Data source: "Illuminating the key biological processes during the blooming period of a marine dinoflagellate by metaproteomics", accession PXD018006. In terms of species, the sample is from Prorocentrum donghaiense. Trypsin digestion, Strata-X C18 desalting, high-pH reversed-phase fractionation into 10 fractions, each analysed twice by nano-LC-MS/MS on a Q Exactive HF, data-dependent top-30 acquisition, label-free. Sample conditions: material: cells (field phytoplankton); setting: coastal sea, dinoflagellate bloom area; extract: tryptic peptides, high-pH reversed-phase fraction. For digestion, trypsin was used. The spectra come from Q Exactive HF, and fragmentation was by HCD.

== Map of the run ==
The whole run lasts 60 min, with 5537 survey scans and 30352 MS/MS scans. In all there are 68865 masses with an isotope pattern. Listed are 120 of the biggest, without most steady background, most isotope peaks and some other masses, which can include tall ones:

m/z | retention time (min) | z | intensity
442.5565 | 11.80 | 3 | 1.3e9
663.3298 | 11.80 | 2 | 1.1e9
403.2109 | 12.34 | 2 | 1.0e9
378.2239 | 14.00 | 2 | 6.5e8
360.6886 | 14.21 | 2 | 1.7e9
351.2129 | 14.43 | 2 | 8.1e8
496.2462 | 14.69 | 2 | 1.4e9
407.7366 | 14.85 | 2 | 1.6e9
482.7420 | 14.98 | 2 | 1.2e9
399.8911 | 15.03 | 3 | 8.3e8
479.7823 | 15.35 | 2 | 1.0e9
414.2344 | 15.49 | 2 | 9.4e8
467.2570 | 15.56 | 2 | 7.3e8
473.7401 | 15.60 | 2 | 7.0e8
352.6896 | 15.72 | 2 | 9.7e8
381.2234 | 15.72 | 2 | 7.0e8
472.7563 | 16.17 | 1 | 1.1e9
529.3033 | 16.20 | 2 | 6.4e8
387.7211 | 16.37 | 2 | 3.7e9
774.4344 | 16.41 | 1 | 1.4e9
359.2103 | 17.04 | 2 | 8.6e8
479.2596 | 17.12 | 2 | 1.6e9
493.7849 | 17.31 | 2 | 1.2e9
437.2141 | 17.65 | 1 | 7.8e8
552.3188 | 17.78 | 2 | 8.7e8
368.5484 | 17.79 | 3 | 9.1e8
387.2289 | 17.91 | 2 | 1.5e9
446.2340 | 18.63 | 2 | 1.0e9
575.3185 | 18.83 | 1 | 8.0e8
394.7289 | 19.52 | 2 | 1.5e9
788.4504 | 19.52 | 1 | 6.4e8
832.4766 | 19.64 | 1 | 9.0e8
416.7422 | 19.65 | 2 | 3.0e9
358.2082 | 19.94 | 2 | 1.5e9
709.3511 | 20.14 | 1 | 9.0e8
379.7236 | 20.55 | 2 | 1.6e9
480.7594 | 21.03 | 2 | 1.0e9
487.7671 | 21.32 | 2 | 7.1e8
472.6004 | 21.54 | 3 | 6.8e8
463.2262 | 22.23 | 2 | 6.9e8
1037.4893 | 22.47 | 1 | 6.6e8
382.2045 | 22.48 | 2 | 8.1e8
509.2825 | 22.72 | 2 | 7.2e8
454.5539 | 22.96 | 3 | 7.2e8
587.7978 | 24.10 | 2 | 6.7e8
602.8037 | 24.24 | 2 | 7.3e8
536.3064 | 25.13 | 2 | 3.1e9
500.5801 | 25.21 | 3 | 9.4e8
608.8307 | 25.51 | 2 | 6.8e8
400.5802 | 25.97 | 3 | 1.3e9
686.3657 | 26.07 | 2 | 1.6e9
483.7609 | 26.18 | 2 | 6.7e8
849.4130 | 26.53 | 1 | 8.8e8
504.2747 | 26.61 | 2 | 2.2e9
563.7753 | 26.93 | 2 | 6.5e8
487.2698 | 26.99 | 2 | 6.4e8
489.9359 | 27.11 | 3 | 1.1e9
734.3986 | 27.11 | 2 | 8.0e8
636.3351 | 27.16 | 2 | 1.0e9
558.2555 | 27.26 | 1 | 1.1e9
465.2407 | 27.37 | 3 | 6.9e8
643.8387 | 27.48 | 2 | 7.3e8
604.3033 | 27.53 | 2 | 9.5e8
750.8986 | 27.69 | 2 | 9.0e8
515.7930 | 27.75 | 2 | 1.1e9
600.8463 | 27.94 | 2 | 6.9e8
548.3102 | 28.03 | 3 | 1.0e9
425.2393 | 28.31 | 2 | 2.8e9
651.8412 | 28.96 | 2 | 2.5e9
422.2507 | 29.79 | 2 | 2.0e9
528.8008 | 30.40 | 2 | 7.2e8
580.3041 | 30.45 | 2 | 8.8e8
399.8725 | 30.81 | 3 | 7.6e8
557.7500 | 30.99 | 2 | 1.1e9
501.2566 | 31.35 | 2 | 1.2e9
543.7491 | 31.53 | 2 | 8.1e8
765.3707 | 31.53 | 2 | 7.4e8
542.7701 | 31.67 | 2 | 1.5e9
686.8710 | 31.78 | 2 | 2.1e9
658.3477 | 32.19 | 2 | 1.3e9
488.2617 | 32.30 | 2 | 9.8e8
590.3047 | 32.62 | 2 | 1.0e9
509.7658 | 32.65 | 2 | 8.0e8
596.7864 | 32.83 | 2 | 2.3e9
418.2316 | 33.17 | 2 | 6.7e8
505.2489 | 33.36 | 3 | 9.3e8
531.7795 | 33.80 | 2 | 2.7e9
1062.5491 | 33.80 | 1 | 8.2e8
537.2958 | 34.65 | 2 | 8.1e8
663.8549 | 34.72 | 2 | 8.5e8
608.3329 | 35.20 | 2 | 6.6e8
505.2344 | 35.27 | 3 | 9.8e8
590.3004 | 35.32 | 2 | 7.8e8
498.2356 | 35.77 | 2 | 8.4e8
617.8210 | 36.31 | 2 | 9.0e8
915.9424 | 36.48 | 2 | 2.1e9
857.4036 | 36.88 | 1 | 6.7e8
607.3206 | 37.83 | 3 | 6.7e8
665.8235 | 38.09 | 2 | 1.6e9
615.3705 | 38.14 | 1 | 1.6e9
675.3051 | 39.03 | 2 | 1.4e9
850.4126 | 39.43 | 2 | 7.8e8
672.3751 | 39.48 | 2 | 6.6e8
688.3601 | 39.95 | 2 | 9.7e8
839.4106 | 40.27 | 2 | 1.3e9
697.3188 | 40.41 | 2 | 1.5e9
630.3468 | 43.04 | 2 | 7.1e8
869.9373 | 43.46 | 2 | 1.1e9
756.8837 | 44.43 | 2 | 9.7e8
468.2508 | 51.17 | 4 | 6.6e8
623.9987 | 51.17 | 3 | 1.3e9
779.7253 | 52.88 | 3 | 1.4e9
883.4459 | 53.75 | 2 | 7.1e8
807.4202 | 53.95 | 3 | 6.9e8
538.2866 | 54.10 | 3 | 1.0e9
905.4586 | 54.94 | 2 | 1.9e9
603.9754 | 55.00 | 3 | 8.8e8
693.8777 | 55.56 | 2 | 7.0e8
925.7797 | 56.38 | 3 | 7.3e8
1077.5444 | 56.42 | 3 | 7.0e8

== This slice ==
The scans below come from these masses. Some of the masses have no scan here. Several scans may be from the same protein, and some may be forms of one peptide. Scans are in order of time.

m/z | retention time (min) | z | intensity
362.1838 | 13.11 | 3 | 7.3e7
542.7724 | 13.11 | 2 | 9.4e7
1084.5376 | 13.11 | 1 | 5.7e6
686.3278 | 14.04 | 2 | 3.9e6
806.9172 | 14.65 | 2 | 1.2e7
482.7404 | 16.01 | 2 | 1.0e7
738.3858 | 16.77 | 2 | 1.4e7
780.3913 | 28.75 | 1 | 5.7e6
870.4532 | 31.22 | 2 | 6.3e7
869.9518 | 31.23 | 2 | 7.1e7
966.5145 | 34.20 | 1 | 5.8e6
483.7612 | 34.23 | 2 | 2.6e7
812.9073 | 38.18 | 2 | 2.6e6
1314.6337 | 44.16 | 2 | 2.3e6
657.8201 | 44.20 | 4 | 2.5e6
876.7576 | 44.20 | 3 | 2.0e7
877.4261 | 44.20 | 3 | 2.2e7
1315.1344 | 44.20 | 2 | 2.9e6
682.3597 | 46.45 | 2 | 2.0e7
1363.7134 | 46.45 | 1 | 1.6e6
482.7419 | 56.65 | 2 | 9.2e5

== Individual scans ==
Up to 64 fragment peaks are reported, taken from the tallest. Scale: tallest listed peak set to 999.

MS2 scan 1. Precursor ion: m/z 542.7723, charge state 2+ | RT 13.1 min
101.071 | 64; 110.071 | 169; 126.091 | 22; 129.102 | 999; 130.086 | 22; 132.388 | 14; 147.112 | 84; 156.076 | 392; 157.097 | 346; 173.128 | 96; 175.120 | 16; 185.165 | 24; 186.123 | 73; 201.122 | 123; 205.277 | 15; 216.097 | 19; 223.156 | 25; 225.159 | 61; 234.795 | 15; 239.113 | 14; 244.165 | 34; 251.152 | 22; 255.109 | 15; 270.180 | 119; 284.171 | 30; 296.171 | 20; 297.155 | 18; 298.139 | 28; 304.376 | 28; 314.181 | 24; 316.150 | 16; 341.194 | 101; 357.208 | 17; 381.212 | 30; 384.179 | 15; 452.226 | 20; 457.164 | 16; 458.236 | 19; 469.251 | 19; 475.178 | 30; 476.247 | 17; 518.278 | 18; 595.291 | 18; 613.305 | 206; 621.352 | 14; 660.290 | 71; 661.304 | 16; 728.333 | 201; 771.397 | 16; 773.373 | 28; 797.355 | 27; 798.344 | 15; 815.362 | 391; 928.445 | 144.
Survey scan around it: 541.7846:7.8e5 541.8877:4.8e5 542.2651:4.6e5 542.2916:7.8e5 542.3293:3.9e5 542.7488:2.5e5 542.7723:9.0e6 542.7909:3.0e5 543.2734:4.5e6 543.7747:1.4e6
What each peak is: 156.076 -> y1; 284.171 -> y2; 341.194 -> y3; 469.251 -> y4; 613.305 -> y6; 728.333 -> y7; 815.362 -> y8; 928.445 -> y9; 157.097 -> b2; 270.180 -> b3; 452.226 -> y4-NH3; 595.291 -> y6-H2O; 797.355 -> y8-H2O; 798.344 -> y8-NH3; 129.102 -> a2; 173.128 -> LS-CO internal; 186.123 -> GK internal; 201.122 -> LS internal; 216.097 -> SQ internal; 298.139 -> LSD-H2O internal; 314.181 -> QGK internal; 316.150 -> LSD internal; 101.071 -> immonium Q; 110.071 -> immonium H
Suggested sequence: GVLSDGSQGKH
Probability: 98%
Other contenders: nothing close
Source protein: transketolase (PCOR1329_LOCUS21698, A0ABN9RKV8, Prorocentrum cordatum)

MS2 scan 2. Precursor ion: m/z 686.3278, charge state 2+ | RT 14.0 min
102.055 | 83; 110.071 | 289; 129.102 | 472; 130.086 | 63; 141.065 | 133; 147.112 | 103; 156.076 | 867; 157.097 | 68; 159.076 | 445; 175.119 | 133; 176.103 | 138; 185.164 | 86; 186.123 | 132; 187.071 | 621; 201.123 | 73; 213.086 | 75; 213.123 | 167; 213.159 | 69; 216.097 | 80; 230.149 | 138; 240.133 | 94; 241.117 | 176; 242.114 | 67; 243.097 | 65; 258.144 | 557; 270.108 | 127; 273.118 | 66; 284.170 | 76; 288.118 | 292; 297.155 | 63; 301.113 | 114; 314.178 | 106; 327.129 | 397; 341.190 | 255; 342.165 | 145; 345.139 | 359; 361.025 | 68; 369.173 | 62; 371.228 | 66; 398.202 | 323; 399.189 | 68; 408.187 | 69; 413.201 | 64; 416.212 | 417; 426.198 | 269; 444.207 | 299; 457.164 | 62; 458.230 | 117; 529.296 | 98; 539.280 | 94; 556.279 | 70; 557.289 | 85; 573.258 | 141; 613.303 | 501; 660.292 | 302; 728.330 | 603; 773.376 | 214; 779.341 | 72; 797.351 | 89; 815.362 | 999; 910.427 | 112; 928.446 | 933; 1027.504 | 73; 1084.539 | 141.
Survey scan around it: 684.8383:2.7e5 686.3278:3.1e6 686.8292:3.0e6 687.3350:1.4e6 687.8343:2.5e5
Against scan 1, the neutral mass is about 287.11 Da heavier. Recurring here: that scan's y1, y2, y3, y6, y7, y8 and y9. Moved by the same mass: that scan's b2 to 444.207 (b5 here), b3 to 557.289 (b6 here).
What each peak is: 156.076 -> y1; 284.170 -> y2; 341.190 -> y3; 556.279 -> y5; 613.303 -> y6; 728.330 -> y7; 815.362 -> y8; 408.187 -> y8 2+; 928.446 -> y9; 1027.504 -> y10; 1084.539 -> y11; 187.071 -> b2; 288.118 -> b3; 345.139 -> b4; 444.207 -> b5; 557.289 -> b6; 797.351 -> y8-H2O; 910.427 -> y9-H2O; 270.108 -> b3-H2O; 327.129 -> b4-H2O; 426.198 -> b5-H2O; 539.280 -> b6-H2O; 159.076 -> a2; 416.212 -> a5; 529.296 -> a6; 129.102 -> GV-CO internal; 157.097 -> GV internal; 185.164 -> VL-CO internal; 186.123 -> GK internal; 201.123 -> LS internal; 213.159 -> VL internal; 216.097 -> SQ internal; 240.133 -> TGV-H2O internal; 258.144 -> TGV internal; 273.118 -> GSQ internal; 371.228 -> TGVL internal; 102.055 -> immonium E; 110.071 -> immonium H
Suggested sequence: GETGVLSDGSQGKH
Probability: 99%
Other contenders: nothing close
Source protein: transketolase (PCOR1329_LOCUS21698, A0ABN9RKV8, Prorocentrum cordatum)

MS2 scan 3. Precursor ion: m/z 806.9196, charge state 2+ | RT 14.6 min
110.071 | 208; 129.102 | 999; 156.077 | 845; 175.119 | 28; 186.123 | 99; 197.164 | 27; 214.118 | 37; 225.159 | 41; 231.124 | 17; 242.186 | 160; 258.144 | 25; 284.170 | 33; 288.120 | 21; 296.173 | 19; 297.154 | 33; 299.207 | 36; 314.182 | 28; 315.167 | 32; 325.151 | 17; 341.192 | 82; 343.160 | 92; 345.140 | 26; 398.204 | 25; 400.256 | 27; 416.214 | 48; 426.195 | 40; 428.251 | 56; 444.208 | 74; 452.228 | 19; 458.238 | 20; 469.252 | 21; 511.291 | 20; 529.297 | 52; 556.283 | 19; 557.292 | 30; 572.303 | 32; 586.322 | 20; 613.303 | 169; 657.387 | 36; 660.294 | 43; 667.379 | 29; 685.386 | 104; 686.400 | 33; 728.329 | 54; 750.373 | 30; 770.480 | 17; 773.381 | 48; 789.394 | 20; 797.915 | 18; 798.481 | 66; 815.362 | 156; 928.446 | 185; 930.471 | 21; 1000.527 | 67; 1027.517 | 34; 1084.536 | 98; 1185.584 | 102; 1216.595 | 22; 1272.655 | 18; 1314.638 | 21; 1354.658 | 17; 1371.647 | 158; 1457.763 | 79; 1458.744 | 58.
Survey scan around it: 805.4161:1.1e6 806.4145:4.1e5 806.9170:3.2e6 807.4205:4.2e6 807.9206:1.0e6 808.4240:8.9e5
What each peak is: no ion series assigned
Suggested sequence: none found

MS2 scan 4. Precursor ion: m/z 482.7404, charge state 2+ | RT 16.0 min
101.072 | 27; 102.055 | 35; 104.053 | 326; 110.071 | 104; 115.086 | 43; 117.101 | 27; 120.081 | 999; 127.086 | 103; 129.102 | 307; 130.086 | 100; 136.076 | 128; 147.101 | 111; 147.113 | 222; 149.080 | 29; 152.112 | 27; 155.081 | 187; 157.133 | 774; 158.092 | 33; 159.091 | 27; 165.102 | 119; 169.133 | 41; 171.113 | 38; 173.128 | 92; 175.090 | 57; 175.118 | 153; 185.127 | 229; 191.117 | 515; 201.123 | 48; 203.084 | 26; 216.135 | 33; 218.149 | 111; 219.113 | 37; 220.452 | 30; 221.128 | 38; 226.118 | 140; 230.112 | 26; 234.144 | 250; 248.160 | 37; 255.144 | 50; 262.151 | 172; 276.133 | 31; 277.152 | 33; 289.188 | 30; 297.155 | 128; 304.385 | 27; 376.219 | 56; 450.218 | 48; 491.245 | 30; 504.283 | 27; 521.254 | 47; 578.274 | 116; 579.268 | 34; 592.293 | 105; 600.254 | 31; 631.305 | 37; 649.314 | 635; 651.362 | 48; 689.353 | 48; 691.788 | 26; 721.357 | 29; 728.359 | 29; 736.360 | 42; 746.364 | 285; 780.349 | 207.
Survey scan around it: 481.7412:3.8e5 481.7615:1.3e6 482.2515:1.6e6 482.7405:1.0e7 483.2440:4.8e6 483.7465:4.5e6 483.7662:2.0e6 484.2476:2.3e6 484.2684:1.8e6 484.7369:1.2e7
What each peak is: 147.113 -> y1; 218.149 -> y2; 289.188 -> y3; 376.219 -> y4; 491.245 -> y5; 578.274 -> y6; 649.314 -> y7; 780.349 -> y8; 185.127 -> b2; 129.102 -> y1-H2O; 130.086 -> y1-NH3; 201.123 -> y2-NH3; 631.305 -> y7-H2O; 157.133 -> a2; 230.112 -> SAA internal; 104.053 -> immonium M
Suggested sequence: ALMASDSAAK
Probability: 99%
Other contenders: nothing close
Source protein: Uncharacterized protein (PCOR1329_LOCUS66433, A0ABN9WDR3, Prorocentrum cordatum)

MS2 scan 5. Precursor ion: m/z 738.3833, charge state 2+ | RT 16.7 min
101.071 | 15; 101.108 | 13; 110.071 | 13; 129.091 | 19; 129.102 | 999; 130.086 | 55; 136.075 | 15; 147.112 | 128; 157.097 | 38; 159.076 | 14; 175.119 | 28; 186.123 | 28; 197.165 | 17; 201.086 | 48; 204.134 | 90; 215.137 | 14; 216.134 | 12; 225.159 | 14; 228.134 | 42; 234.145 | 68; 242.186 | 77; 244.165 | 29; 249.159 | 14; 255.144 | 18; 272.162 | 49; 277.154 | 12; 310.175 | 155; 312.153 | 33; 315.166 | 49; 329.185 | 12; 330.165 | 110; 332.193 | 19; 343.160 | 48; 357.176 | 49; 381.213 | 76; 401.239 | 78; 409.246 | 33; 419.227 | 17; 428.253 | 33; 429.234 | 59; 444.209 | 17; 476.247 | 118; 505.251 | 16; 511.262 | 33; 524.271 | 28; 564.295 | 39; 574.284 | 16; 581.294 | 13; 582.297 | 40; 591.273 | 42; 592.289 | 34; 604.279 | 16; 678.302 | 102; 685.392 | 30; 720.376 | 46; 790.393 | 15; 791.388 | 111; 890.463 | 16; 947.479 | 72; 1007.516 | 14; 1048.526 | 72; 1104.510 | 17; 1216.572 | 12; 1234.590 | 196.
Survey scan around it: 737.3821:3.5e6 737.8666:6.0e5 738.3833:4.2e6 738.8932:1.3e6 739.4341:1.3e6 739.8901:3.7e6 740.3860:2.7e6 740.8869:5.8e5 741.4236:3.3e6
What each peak is: no ion series assigned
Suggested sequence: unknown

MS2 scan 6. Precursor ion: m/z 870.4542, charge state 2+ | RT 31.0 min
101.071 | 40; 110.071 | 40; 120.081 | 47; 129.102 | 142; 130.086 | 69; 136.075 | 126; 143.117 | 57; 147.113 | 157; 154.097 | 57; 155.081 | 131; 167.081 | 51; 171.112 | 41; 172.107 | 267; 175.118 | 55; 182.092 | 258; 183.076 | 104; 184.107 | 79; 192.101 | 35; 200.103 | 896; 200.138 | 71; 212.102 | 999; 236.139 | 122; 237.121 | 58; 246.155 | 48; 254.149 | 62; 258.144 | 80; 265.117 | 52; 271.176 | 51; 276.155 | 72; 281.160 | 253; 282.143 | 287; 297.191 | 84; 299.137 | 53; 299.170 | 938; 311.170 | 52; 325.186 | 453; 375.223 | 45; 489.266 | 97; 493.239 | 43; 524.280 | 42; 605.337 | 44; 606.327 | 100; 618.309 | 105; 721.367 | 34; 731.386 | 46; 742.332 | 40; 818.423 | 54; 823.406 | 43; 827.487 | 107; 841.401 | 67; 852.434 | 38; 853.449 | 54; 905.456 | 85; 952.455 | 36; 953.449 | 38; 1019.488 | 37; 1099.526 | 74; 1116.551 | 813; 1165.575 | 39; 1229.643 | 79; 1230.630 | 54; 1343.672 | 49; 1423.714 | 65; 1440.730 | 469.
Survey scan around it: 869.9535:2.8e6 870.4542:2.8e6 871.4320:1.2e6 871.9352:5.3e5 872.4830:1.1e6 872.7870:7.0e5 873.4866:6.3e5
What each peak is: 147.113 -> y1; 276.155 -> y2; 375.223 -> y3; 489.266 -> y4; 618.309 -> y5; 731.386 -> y6; 818.423 -> y7; 905.456 -> y8; 1116.551 -> y10; 1229.643 -> y11; 1343.672 -> y12; 1440.730 -> y13; 200.103 -> b2; 299.170 -> b3; 129.102 -> y1-H2O; 130.086 -> y1-NH3; 258.144 -> y2-H2O; 1099.526 -> y10-NH3; 1423.714 -> y13-NH3; 182.092 -> b2-H2O; 183.076 -> b2-NH3; 281.160 -> b3-H2O; 282.143 -> b3-NH3; 493.239 -> b5-NH3; 605.337 -> b6-H2O; 606.327 -> b6-NH3; 101.071 -> a1; 172.107 -> a2; 271.176 -> a3; 143.117 -> AV-CO internal; 171.112 -> AV internal; 184.107 -> PN-CO internal; 212.102 -> PN internal; 299.137 -> PNS internal; 311.170 -> VPN internal; 325.186 -> PNL internal
Suggested sequence: QAVPNLPNSSIENVEK with an M+1 precursor
Probability: 99%
Other contenders: nothing close
Source protein: transketolase (PCOR1329_LOCUS21698, A0ABN9RKV8, Prorocentrum cordatum)

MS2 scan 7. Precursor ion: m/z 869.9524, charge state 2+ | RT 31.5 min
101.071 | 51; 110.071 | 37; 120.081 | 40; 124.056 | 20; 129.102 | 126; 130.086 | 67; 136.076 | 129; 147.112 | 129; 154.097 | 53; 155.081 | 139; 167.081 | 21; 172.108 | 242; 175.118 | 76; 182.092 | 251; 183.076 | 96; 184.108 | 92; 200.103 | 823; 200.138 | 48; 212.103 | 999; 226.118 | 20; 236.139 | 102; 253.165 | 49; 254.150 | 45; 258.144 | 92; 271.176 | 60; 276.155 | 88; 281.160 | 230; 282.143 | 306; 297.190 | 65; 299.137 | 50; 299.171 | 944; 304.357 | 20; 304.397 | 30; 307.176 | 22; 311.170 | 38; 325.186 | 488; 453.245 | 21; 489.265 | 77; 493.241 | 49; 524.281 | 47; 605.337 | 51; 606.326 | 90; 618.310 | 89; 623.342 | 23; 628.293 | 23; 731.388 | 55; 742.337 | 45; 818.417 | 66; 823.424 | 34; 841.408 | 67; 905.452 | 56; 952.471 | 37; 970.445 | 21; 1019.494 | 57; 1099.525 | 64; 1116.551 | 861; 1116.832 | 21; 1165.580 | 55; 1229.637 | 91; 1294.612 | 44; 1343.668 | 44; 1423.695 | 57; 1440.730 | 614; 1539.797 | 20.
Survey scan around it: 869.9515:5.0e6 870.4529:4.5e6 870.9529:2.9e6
What each peak is: 147.112 -> y1; 276.155 -> y2; 489.265 -> y4; 618.310 -> y5; 731.388 -> y6; 818.417 -> y7; 905.452 -> y8; 1019.494 -> y9; 1116.551 -> y10; 1229.637 -> y11; 1343.668 -> y12; 1440.730 -> y13; 1539.797 -> y14; 200.103 -> b2; 299.171 -> b3; 623.342 -> b6; 129.102 -> y1-H2O; 130.086 -> y1-NH3; 258.144 -> y2-H2O; 1099.525 -> y10-NH3; 1423.695 -> y13-NH3; 182.092 -> b2-H2O; 183.076 -> b2-NH3; 281.160 -> b3-H2O; 282.143 -> b3-NH3; 493.241 -> b5-NH3; 605.337 -> b6-H2O; 606.326 -> b6-NH3; 101.071 -> a1; 172.108 -> a2; 271.176 -> a3; 184.108 -> PN-CO internal; 212.103 -> PN internal; 299.137 -> PNS internal; 311.170 -> VPN internal; 325.186 -> PNL internal; 628.293 -> PNSSIE internal
Suggested sequence: QAVPNLPNSSIENVEK
Probability: 99%
Other contenders: nothing close
Source protein: transketolase (PCOR1329_LOCUS21698, A0ABN9RKV8, Prorocentrum cordatum)

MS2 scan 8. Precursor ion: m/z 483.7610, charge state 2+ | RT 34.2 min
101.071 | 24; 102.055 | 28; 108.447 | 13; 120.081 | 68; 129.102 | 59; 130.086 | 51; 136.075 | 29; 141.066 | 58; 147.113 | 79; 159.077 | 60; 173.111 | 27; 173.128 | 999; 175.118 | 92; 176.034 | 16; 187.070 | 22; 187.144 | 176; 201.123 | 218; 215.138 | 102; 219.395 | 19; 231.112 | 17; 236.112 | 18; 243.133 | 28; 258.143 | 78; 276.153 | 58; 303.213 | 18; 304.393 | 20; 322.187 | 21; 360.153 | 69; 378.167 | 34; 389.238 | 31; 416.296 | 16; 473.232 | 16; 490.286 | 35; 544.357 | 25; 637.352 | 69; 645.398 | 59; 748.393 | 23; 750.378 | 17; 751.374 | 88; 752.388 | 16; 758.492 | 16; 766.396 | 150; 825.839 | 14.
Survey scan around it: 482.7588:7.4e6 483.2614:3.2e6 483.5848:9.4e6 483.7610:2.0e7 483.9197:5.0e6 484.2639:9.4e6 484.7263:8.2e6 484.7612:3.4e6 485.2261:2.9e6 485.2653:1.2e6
What each peak is: 147.113 -> y1; 276.153 -> y2; 389.238 -> y3; 490.286 -> y4; 637.352 -> y5; 766.396 -> y6; 201.123 -> b2; 129.102 -> y1-H2O; 130.086 -> y1-NH3; 258.143 -> y2-H2O; 748.393 -> y6-H2O; 173.128 -> a2; 187.144 -> TL-CO internal; 215.138 -> TL internal; 243.133 -> LE internal; 360.153 -> EFT-H2O internal; 378.167 -> EFT internal; 102.055 -> immonium E; 120.081 -> immonium F
Suggested sequence: SLEFTLEK
Probability: 95%
Other contenders: nothing close
Source protein: Uncharacterized protein (PCOR1329_LOCUS66433, A0ABN9WDR3, Prorocentrum cordatum)

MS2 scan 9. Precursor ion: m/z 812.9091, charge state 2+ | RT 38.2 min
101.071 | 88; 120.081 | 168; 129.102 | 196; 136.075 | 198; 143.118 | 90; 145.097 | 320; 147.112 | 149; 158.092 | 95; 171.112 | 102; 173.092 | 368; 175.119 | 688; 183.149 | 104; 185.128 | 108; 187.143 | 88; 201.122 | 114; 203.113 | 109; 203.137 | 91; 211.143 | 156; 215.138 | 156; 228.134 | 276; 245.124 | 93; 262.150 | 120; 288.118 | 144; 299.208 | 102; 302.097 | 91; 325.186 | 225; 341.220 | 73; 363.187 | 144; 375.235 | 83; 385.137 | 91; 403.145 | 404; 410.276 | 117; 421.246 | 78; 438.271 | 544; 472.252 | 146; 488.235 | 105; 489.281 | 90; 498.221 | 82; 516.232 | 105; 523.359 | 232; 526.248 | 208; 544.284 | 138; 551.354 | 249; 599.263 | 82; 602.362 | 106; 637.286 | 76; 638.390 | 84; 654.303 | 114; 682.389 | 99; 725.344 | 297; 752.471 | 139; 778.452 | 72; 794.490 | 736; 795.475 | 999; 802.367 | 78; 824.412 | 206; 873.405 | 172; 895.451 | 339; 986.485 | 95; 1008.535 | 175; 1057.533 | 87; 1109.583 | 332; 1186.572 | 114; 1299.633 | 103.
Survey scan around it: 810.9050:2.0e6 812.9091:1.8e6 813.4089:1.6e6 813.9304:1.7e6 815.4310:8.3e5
What each peak is: 147.112 -> y1; 363.187 -> y3; 526.248 -> y4; 654.303 -> y5; 725.344 -> y6; 824.412 -> y7; 895.451 -> y8; 1008.535 -> y9; 1109.583 -> y10; 173.092 -> b2; 288.118 -> b3; 403.145 -> b4; 516.232 -> b5; 129.102 -> y1-H2O; 637.286 -> y5-NH3; 385.137 -> b4-H2O; 498.221 -> b5-H2O; 599.263 -> b6-H2O; 145.097 -> a2; 488.235 -> a5; 302.097 -> ADD internal; 101.071 -> immonium Q; 136.075 -> immonium Y
Suggested sequence: TADDITLAVAQYSEK
Probability: 99%
Other contenders: nothing close
Source protein: Uncharacterized protein (PCOR1329_LOCUS72574, A0ABN9X1I9, Prorocentrum cordatum)

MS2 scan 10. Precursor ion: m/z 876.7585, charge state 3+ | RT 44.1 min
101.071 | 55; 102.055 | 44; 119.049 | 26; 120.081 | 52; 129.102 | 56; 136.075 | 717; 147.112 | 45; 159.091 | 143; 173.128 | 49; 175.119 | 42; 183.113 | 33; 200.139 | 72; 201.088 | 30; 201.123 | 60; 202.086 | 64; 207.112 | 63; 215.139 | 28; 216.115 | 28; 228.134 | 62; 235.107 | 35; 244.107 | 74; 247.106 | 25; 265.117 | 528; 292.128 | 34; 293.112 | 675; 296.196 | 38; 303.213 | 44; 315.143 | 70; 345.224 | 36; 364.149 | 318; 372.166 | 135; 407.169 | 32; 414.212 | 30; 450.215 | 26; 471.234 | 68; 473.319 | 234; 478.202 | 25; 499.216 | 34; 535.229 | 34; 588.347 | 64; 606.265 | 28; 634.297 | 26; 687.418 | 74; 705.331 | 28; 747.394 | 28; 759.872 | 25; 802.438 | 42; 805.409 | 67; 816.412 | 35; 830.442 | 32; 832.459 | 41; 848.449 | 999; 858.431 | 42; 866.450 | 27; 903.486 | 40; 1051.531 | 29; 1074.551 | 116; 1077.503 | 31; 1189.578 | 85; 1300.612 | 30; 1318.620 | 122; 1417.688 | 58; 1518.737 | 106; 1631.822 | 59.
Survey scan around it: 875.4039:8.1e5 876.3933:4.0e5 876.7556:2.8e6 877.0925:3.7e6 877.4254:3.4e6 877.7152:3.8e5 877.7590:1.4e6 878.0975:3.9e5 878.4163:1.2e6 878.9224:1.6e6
What each peak is: 147.112 -> y1; 303.213 -> y2; 473.319 -> y4; 588.347 -> y5; 687.418 -> y6; 802.438 -> y7; 903.486 -> y8; 1074.551 -> y10; 1189.578 -> y11; 1318.620 -> y12; 1417.688 -> y13; 1518.737 -> y14; 759.872 -> y14 2+; 1631.822 -> y15; 816.412 -> y15 2+; 1051.531 -> y19 2+; 293.112 -> b2; 364.149 -> b3; 129.102 -> y1-H2O; 200.139 -> y3-NH3 2+; 1300.612 -> y12-H2O; 265.117 -> a2; 173.128 -> TV-CO internal; 183.113 -> TV-H2O internal; 201.088 -> EA internal; 201.123 -> TV internal; 207.112 -> AY-CO internal; 215.139 -> LT internal; 216.115 -> GW-CO internal; 228.134 -> QV internal; 235.107 -> AY internal; 244.107 -> GW internal; 292.128 -> AYG internal; 315.143 -> WQ internal; 372.166 -> GWQ internal; 407.169 -> YGW internal; 414.212 -> WQV internal; 471.234 -> GWQV internal; 535.229 -> YGWQ internal; 101.071 -> immonium Q; 102.055 -> immonium E; 136.075 -> immonium Y; 159.091 -> immonium W
Suggested sequence: YEAYGWQVLTVEDGNTDVDGIRK
Probability: 99%
Other contenders: nothing close
Source protein: a variant or close relative of transketolase (PCOR1329_LOCUS21698, A0ABN9RKV8, Prorocentrum cordatum)

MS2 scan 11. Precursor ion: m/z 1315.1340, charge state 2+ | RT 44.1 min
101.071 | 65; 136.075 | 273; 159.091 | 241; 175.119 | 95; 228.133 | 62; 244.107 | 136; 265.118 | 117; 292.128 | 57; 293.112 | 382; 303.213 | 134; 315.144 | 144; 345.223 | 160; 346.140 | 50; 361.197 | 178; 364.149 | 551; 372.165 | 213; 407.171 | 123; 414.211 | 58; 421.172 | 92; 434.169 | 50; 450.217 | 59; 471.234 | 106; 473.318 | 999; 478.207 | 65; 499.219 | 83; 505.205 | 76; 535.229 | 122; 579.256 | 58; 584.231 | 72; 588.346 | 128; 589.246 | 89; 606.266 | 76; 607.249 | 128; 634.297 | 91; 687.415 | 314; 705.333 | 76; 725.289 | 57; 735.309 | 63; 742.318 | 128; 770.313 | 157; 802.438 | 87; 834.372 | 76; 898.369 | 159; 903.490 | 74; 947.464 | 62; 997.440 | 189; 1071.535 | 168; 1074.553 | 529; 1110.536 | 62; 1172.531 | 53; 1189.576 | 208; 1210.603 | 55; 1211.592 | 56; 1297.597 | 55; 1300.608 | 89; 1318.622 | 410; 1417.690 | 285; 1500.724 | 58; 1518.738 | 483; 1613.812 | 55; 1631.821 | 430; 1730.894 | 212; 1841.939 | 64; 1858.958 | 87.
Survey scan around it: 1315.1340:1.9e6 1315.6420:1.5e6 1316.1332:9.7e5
What each peak is: 303.213 -> y2; 473.318 -> y4; 588.346 -> y5; 687.415 -> y6; 802.438 -> y7; 903.490 -> y8; 1074.553 -> y10; 1189.576 -> y11; 1318.622 -> y12; 1417.690 -> y13; 1518.738 -> y14; 1631.821 -> y15; 1730.894 -> y16; 1858.958 -> y17; 293.112 -> b2; 364.149 -> b3; 584.231 -> b5; 770.313 -> b6; 898.369 -> b7; 997.440 -> b8; 1300.608 -> y12-H2O; 1500.724 -> y14-H2O; 1613.812 -> y15-H2O; 1841.939 -> y17-NH3; 346.140 -> b3-H2O; 265.118 -> a2; 742.318 -> a6; 228.133 -> QV internal; 244.107 -> GW internal; 292.128 -> AYG internal; 315.144 -> WQ internal; 372.165 -> GWQ internal; 407.171 -> YGW internal; 414.211 -> WQV internal; 421.172 -> EAYG internal; 471.234 -> GWQV internal; 478.207 -> AYGW internal; 535.229 -> YGWQ internal; 101.071 -> immonium Q; 136.075 -> immonium Y; 159.091 -> immonium W
Suggested sequence: YEAYGWQVLTVEDGNTDVDGIRK with an M+1 precursor
Probability: 99%
Other contenders: nothing close
Source protein: a variant or close relative of transketolase (PCOR1329_LOCUS21698, A0ABN9RKV8, Prorocentrum cordatum)

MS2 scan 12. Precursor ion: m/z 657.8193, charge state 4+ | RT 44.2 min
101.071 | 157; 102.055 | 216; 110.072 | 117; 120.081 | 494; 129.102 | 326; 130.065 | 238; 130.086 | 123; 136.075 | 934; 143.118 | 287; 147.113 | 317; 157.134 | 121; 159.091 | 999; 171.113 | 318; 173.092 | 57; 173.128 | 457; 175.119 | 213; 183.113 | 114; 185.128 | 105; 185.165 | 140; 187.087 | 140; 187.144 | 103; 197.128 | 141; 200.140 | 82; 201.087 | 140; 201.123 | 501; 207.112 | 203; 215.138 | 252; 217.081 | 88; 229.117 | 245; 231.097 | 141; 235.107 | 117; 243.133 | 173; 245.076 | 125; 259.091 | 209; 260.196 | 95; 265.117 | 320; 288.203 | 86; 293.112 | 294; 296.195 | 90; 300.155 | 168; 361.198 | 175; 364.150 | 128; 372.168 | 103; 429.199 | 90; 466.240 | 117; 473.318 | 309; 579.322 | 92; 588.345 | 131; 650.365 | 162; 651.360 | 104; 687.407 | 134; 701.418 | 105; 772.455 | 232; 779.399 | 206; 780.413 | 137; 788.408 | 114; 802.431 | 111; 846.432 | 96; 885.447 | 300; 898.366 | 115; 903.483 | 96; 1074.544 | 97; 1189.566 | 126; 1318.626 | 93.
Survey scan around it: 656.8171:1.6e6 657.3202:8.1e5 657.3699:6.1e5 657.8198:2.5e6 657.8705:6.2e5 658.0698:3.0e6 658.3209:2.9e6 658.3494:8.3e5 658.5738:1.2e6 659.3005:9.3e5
The same neutral mass as scan 10, at another charge and at about the same time. Recurring here: that scan's y4, y5, y6, y7, y8, y10, y11 and y12.
What each peak is: 147.113 -> y1; 473.318 -> y4; 588.345 -> y5; 687.407 -> y6; 802.431 -> y7; 903.483 -> y8; 1074.544 -> y10; 1189.566 -> y11; 1318.626 -> y12; 779.399 -> y21 3+; 293.112 -> b2; 364.150 -> b3; 898.366 -> b7; 129.102 -> y1-H2O; 130.086 -> y1-NH3; 200.140 -> y3-NH3 2+; 265.117 -> a2; 372.168 -> GWQ internal; 101.071 -> immonium Q; 102.055 -> immonium E; 136.075 -> immonium Y; 159.091 -> immonium W
Suggested sequence: YEAYGWQVLTVEDGNTDVDGIRK
Probability: 99%
Other contenders: nothing close
Source protein: a variant or close relative of transketolase (PCOR1329_LOCUS21698, A0ABN9RKV8, Prorocentrum cordatum)

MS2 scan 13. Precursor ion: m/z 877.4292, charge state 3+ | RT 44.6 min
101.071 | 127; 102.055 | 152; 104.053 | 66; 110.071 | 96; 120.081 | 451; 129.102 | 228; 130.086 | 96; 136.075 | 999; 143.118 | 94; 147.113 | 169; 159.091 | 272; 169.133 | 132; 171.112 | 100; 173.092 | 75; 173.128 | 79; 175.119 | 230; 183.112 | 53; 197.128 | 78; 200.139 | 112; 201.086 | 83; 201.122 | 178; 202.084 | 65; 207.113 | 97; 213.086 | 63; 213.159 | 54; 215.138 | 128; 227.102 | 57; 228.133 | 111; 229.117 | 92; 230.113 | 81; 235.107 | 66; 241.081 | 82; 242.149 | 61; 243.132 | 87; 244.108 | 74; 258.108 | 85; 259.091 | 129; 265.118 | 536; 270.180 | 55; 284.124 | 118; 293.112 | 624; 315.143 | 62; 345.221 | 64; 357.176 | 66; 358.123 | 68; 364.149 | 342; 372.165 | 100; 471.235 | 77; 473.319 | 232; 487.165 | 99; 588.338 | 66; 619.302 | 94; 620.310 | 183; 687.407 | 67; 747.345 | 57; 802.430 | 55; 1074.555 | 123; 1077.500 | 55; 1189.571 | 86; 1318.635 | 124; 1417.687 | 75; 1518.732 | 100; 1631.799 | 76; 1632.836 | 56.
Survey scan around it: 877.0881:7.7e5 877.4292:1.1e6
What each peak is: 147.113 -> y1; 473.319 -> y4; 588.338 -> y5; 687.407 -> y6; 802.430 -> y7; 1074.555 -> y10; 1189.571 -> y11; 1318.635 -> y12; 1417.687 -> y13; 1518.732 -> y14; 1631.799 -> y15; 293.112 -> b2; 364.149 -> b3; 129.102 -> y1-H2O; 130.086 -> y1-NH3; 200.139 -> y3-NH3 2+; 265.118 -> a2; 143.118 -> GI-CO internal; 171.112 -> GI internal; 173.092 -> EA-CO internal; 173.128 -> TV-CO internal; 183.112 -> TV-H2O internal; 197.128 -> LT-H2O internal; 201.086 -> EA internal; 201.122 -> TV internal; 207.113 -> AY-CO internal; 213.159 -> VL internal; 215.138 -> LT internal; 228.133 -> QV internal; 229.117 -> VE internal; 235.107 -> AY internal; 244.108 -> GW internal; 315.143 -> WQ internal; 372.165 -> GWQ internal; 471.235 -> GWQV internal; 101.071 -> immonium Q; 102.055 -> immonium E; 136.075 -> immonium Y; 159.091 -> immonium W
Suggested sequence: YEAYGWQVLTVEDGNTDVDGIRK with an M+2 precursor
Probability: 98%
Other contenders: nothing close
Source protein: a variant or close relative of transketolase (PCOR1329_LOCUS21698, A0ABN9RKV8, Prorocentrum cordatum)

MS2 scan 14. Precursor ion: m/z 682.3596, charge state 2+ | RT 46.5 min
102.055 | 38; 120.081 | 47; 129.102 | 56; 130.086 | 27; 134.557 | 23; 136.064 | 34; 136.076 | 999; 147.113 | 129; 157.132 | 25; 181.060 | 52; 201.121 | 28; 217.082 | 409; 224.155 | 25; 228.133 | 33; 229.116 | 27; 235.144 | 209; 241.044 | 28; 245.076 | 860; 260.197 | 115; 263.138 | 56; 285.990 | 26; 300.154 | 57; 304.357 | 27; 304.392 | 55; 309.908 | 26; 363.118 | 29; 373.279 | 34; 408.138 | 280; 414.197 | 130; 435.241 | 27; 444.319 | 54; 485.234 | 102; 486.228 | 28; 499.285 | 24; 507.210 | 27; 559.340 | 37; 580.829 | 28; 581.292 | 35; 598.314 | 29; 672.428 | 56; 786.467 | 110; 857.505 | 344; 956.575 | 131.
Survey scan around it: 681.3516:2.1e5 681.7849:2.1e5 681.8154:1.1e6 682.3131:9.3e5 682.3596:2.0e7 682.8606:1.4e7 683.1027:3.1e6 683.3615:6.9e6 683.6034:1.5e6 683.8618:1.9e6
What each peak is: 147.113 -> y1; 260.197 -> y2; 373.279 -> y3; 444.319 -> y4; 559.340 -> y5; 672.428 -> y6; 786.467 -> y7; 857.505 -> y8; 956.575 -> y9; 245.076 -> b2; 408.138 -> b3; 507.210 -> b4; 129.102 -> y1-H2O; 130.086 -> y1-NH3; 217.082 -> a2; 201.121 -> ID-CO internal; 228.133 -> NI internal; 229.116 -> ID internal; 235.144 -> YV-CO internal; 263.138 -> YV internal; 300.154 -> IDA internal; 414.197 -> ANID internal; 102.055 -> immonium E; 136.076 -> immonium Y
Suggested sequence: DEYVANIDAILK
Probability: 99%
Other contenders: nothing close
Source protein: Uncharacterized protein (PCOR1329_LOCUS66433, A0ABN9WDR3, Prorocentrum cordatum)

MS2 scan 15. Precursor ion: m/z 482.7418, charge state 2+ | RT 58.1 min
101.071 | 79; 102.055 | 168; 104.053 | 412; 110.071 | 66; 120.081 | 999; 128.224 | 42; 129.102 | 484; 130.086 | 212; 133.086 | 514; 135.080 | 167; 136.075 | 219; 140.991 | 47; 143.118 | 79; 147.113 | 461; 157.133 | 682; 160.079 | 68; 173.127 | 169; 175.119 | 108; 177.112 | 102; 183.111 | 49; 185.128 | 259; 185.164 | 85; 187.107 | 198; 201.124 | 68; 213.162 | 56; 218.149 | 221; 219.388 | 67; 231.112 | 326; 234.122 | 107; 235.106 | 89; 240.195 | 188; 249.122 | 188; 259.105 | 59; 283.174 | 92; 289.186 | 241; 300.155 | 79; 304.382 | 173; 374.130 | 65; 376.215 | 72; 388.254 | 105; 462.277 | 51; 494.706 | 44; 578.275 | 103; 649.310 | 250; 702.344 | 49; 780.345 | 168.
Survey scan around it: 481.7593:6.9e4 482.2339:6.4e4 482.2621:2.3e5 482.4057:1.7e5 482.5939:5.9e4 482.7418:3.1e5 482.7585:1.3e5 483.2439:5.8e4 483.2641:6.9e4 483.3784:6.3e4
The same precursor as scan 4, but 42 min later. Shared peaks include scan 4's b2, y1, y2, y3, y4, y6, y7 and y8.
What each peak is: 147.113 -> y1; 218.149 -> y2; 289.186 -> y3; 376.215 -> y4; 578.275 -> y6; 649.310 -> y7; 780.345 -> y8; 185.128 -> b2; 129.102 -> y1-H2O; 130.086 -> y1-NH3; 201.124 -> y2-NH3; 157.133 -> a2; 104.053 -> immonium M
Suggested sequence: ALMASDSAAK
Probability: 98%
Other contenders: nothing close
Source protein: Uncharacterized protein (PCOR1329_LOCUS66433, A0ABN9WDR3, Prorocentrum cordatum)

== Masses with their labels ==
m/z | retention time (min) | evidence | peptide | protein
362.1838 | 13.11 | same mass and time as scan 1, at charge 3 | GVLSDGSQGKH | transketolase (A0ABN9RKV8)
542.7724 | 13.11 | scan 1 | GVLSDGSQGKH | transketolase (A0ABN9RKV8)
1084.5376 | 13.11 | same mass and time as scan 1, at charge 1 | GVLSDGSQGKH | transketolase (A0ABN9RKV8)
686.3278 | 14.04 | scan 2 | GETGVLSDGSQGKH | transketolase (A0ABN9RKV8)
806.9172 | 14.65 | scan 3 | unknown | -
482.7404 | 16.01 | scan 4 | ALMASDSAAK | Uncharacterized protein (A0ABN9WDR3)
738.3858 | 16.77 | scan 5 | unknown | -
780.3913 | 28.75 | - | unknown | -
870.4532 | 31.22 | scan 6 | QAVPNLPNSSIENVEK with an M+1 precursor | transketolase (A0ABN9RKV8)
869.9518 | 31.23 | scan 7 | QAVPNLPNSSIENVEK | transketolase (A0ABN9RKV8)
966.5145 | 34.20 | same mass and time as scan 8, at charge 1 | SLEFTLEK | Uncharacterized protein (A0ABN9WDR3)
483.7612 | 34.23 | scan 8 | SLEFTLEK | Uncharacterized protein (A0ABN9WDR3)
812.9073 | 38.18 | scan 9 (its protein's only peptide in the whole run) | TADDITLAVAQYSEK | Uncharacterized protein (A0ABN9X1I9) (rests on one peptide)
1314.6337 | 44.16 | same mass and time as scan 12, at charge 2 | YEAYGWQVLTVEDGNTDVDGIRK | a variant or close relative of transketolase (A0ABN9RKV8)
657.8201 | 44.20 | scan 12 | YEAYGWQVLTVEDGNTDVDGIRK | a variant or close relative of transketolase (A0ABN9RKV8)
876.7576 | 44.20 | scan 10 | YEAYGWQVLTVEDGNTDVDGIRK | a variant or close relative of transketolase (A0ABN9RKV8)
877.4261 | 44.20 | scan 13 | YEAYGWQVLTVEDGNTDVDGIRK with an M+2 precursor | a variant or close relative of transketolase (A0ABN9RKV8)
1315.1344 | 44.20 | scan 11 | YEAYGWQVLTVEDGNTDVDGIRK with an M+1 precursor | a variant or close relative of transketolase (A0ABN9RKV8)
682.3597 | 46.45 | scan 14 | DEYVANIDAILK | Uncharacterized protein (A0ABN9WDR3)
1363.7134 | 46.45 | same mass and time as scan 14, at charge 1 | DEYVANIDAILK | Uncharacterized protein (A0ABN9WDR3)
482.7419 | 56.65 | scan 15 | ALMASDSAAK | Uncharacterized protein (A0ABN9WDR3)

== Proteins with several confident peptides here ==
- Scans 1, 2, 6, 7, 10, 11, 12 and 13: 4 peptides of transketolase (PCOR1329_LOCUS21698, A0ABN9RKV8, Prorocentrum cordatum) or of its close relatives.
- Scans 4, 8, 14 and 15: 3 peptides of Uncharacterized protein (PCOR1329_LOCUS66433, A0ABN9WDR3, Prorocentrum cordatum). These scans cover residues 132-143, 431-438 and 487-496 of its 744 residues.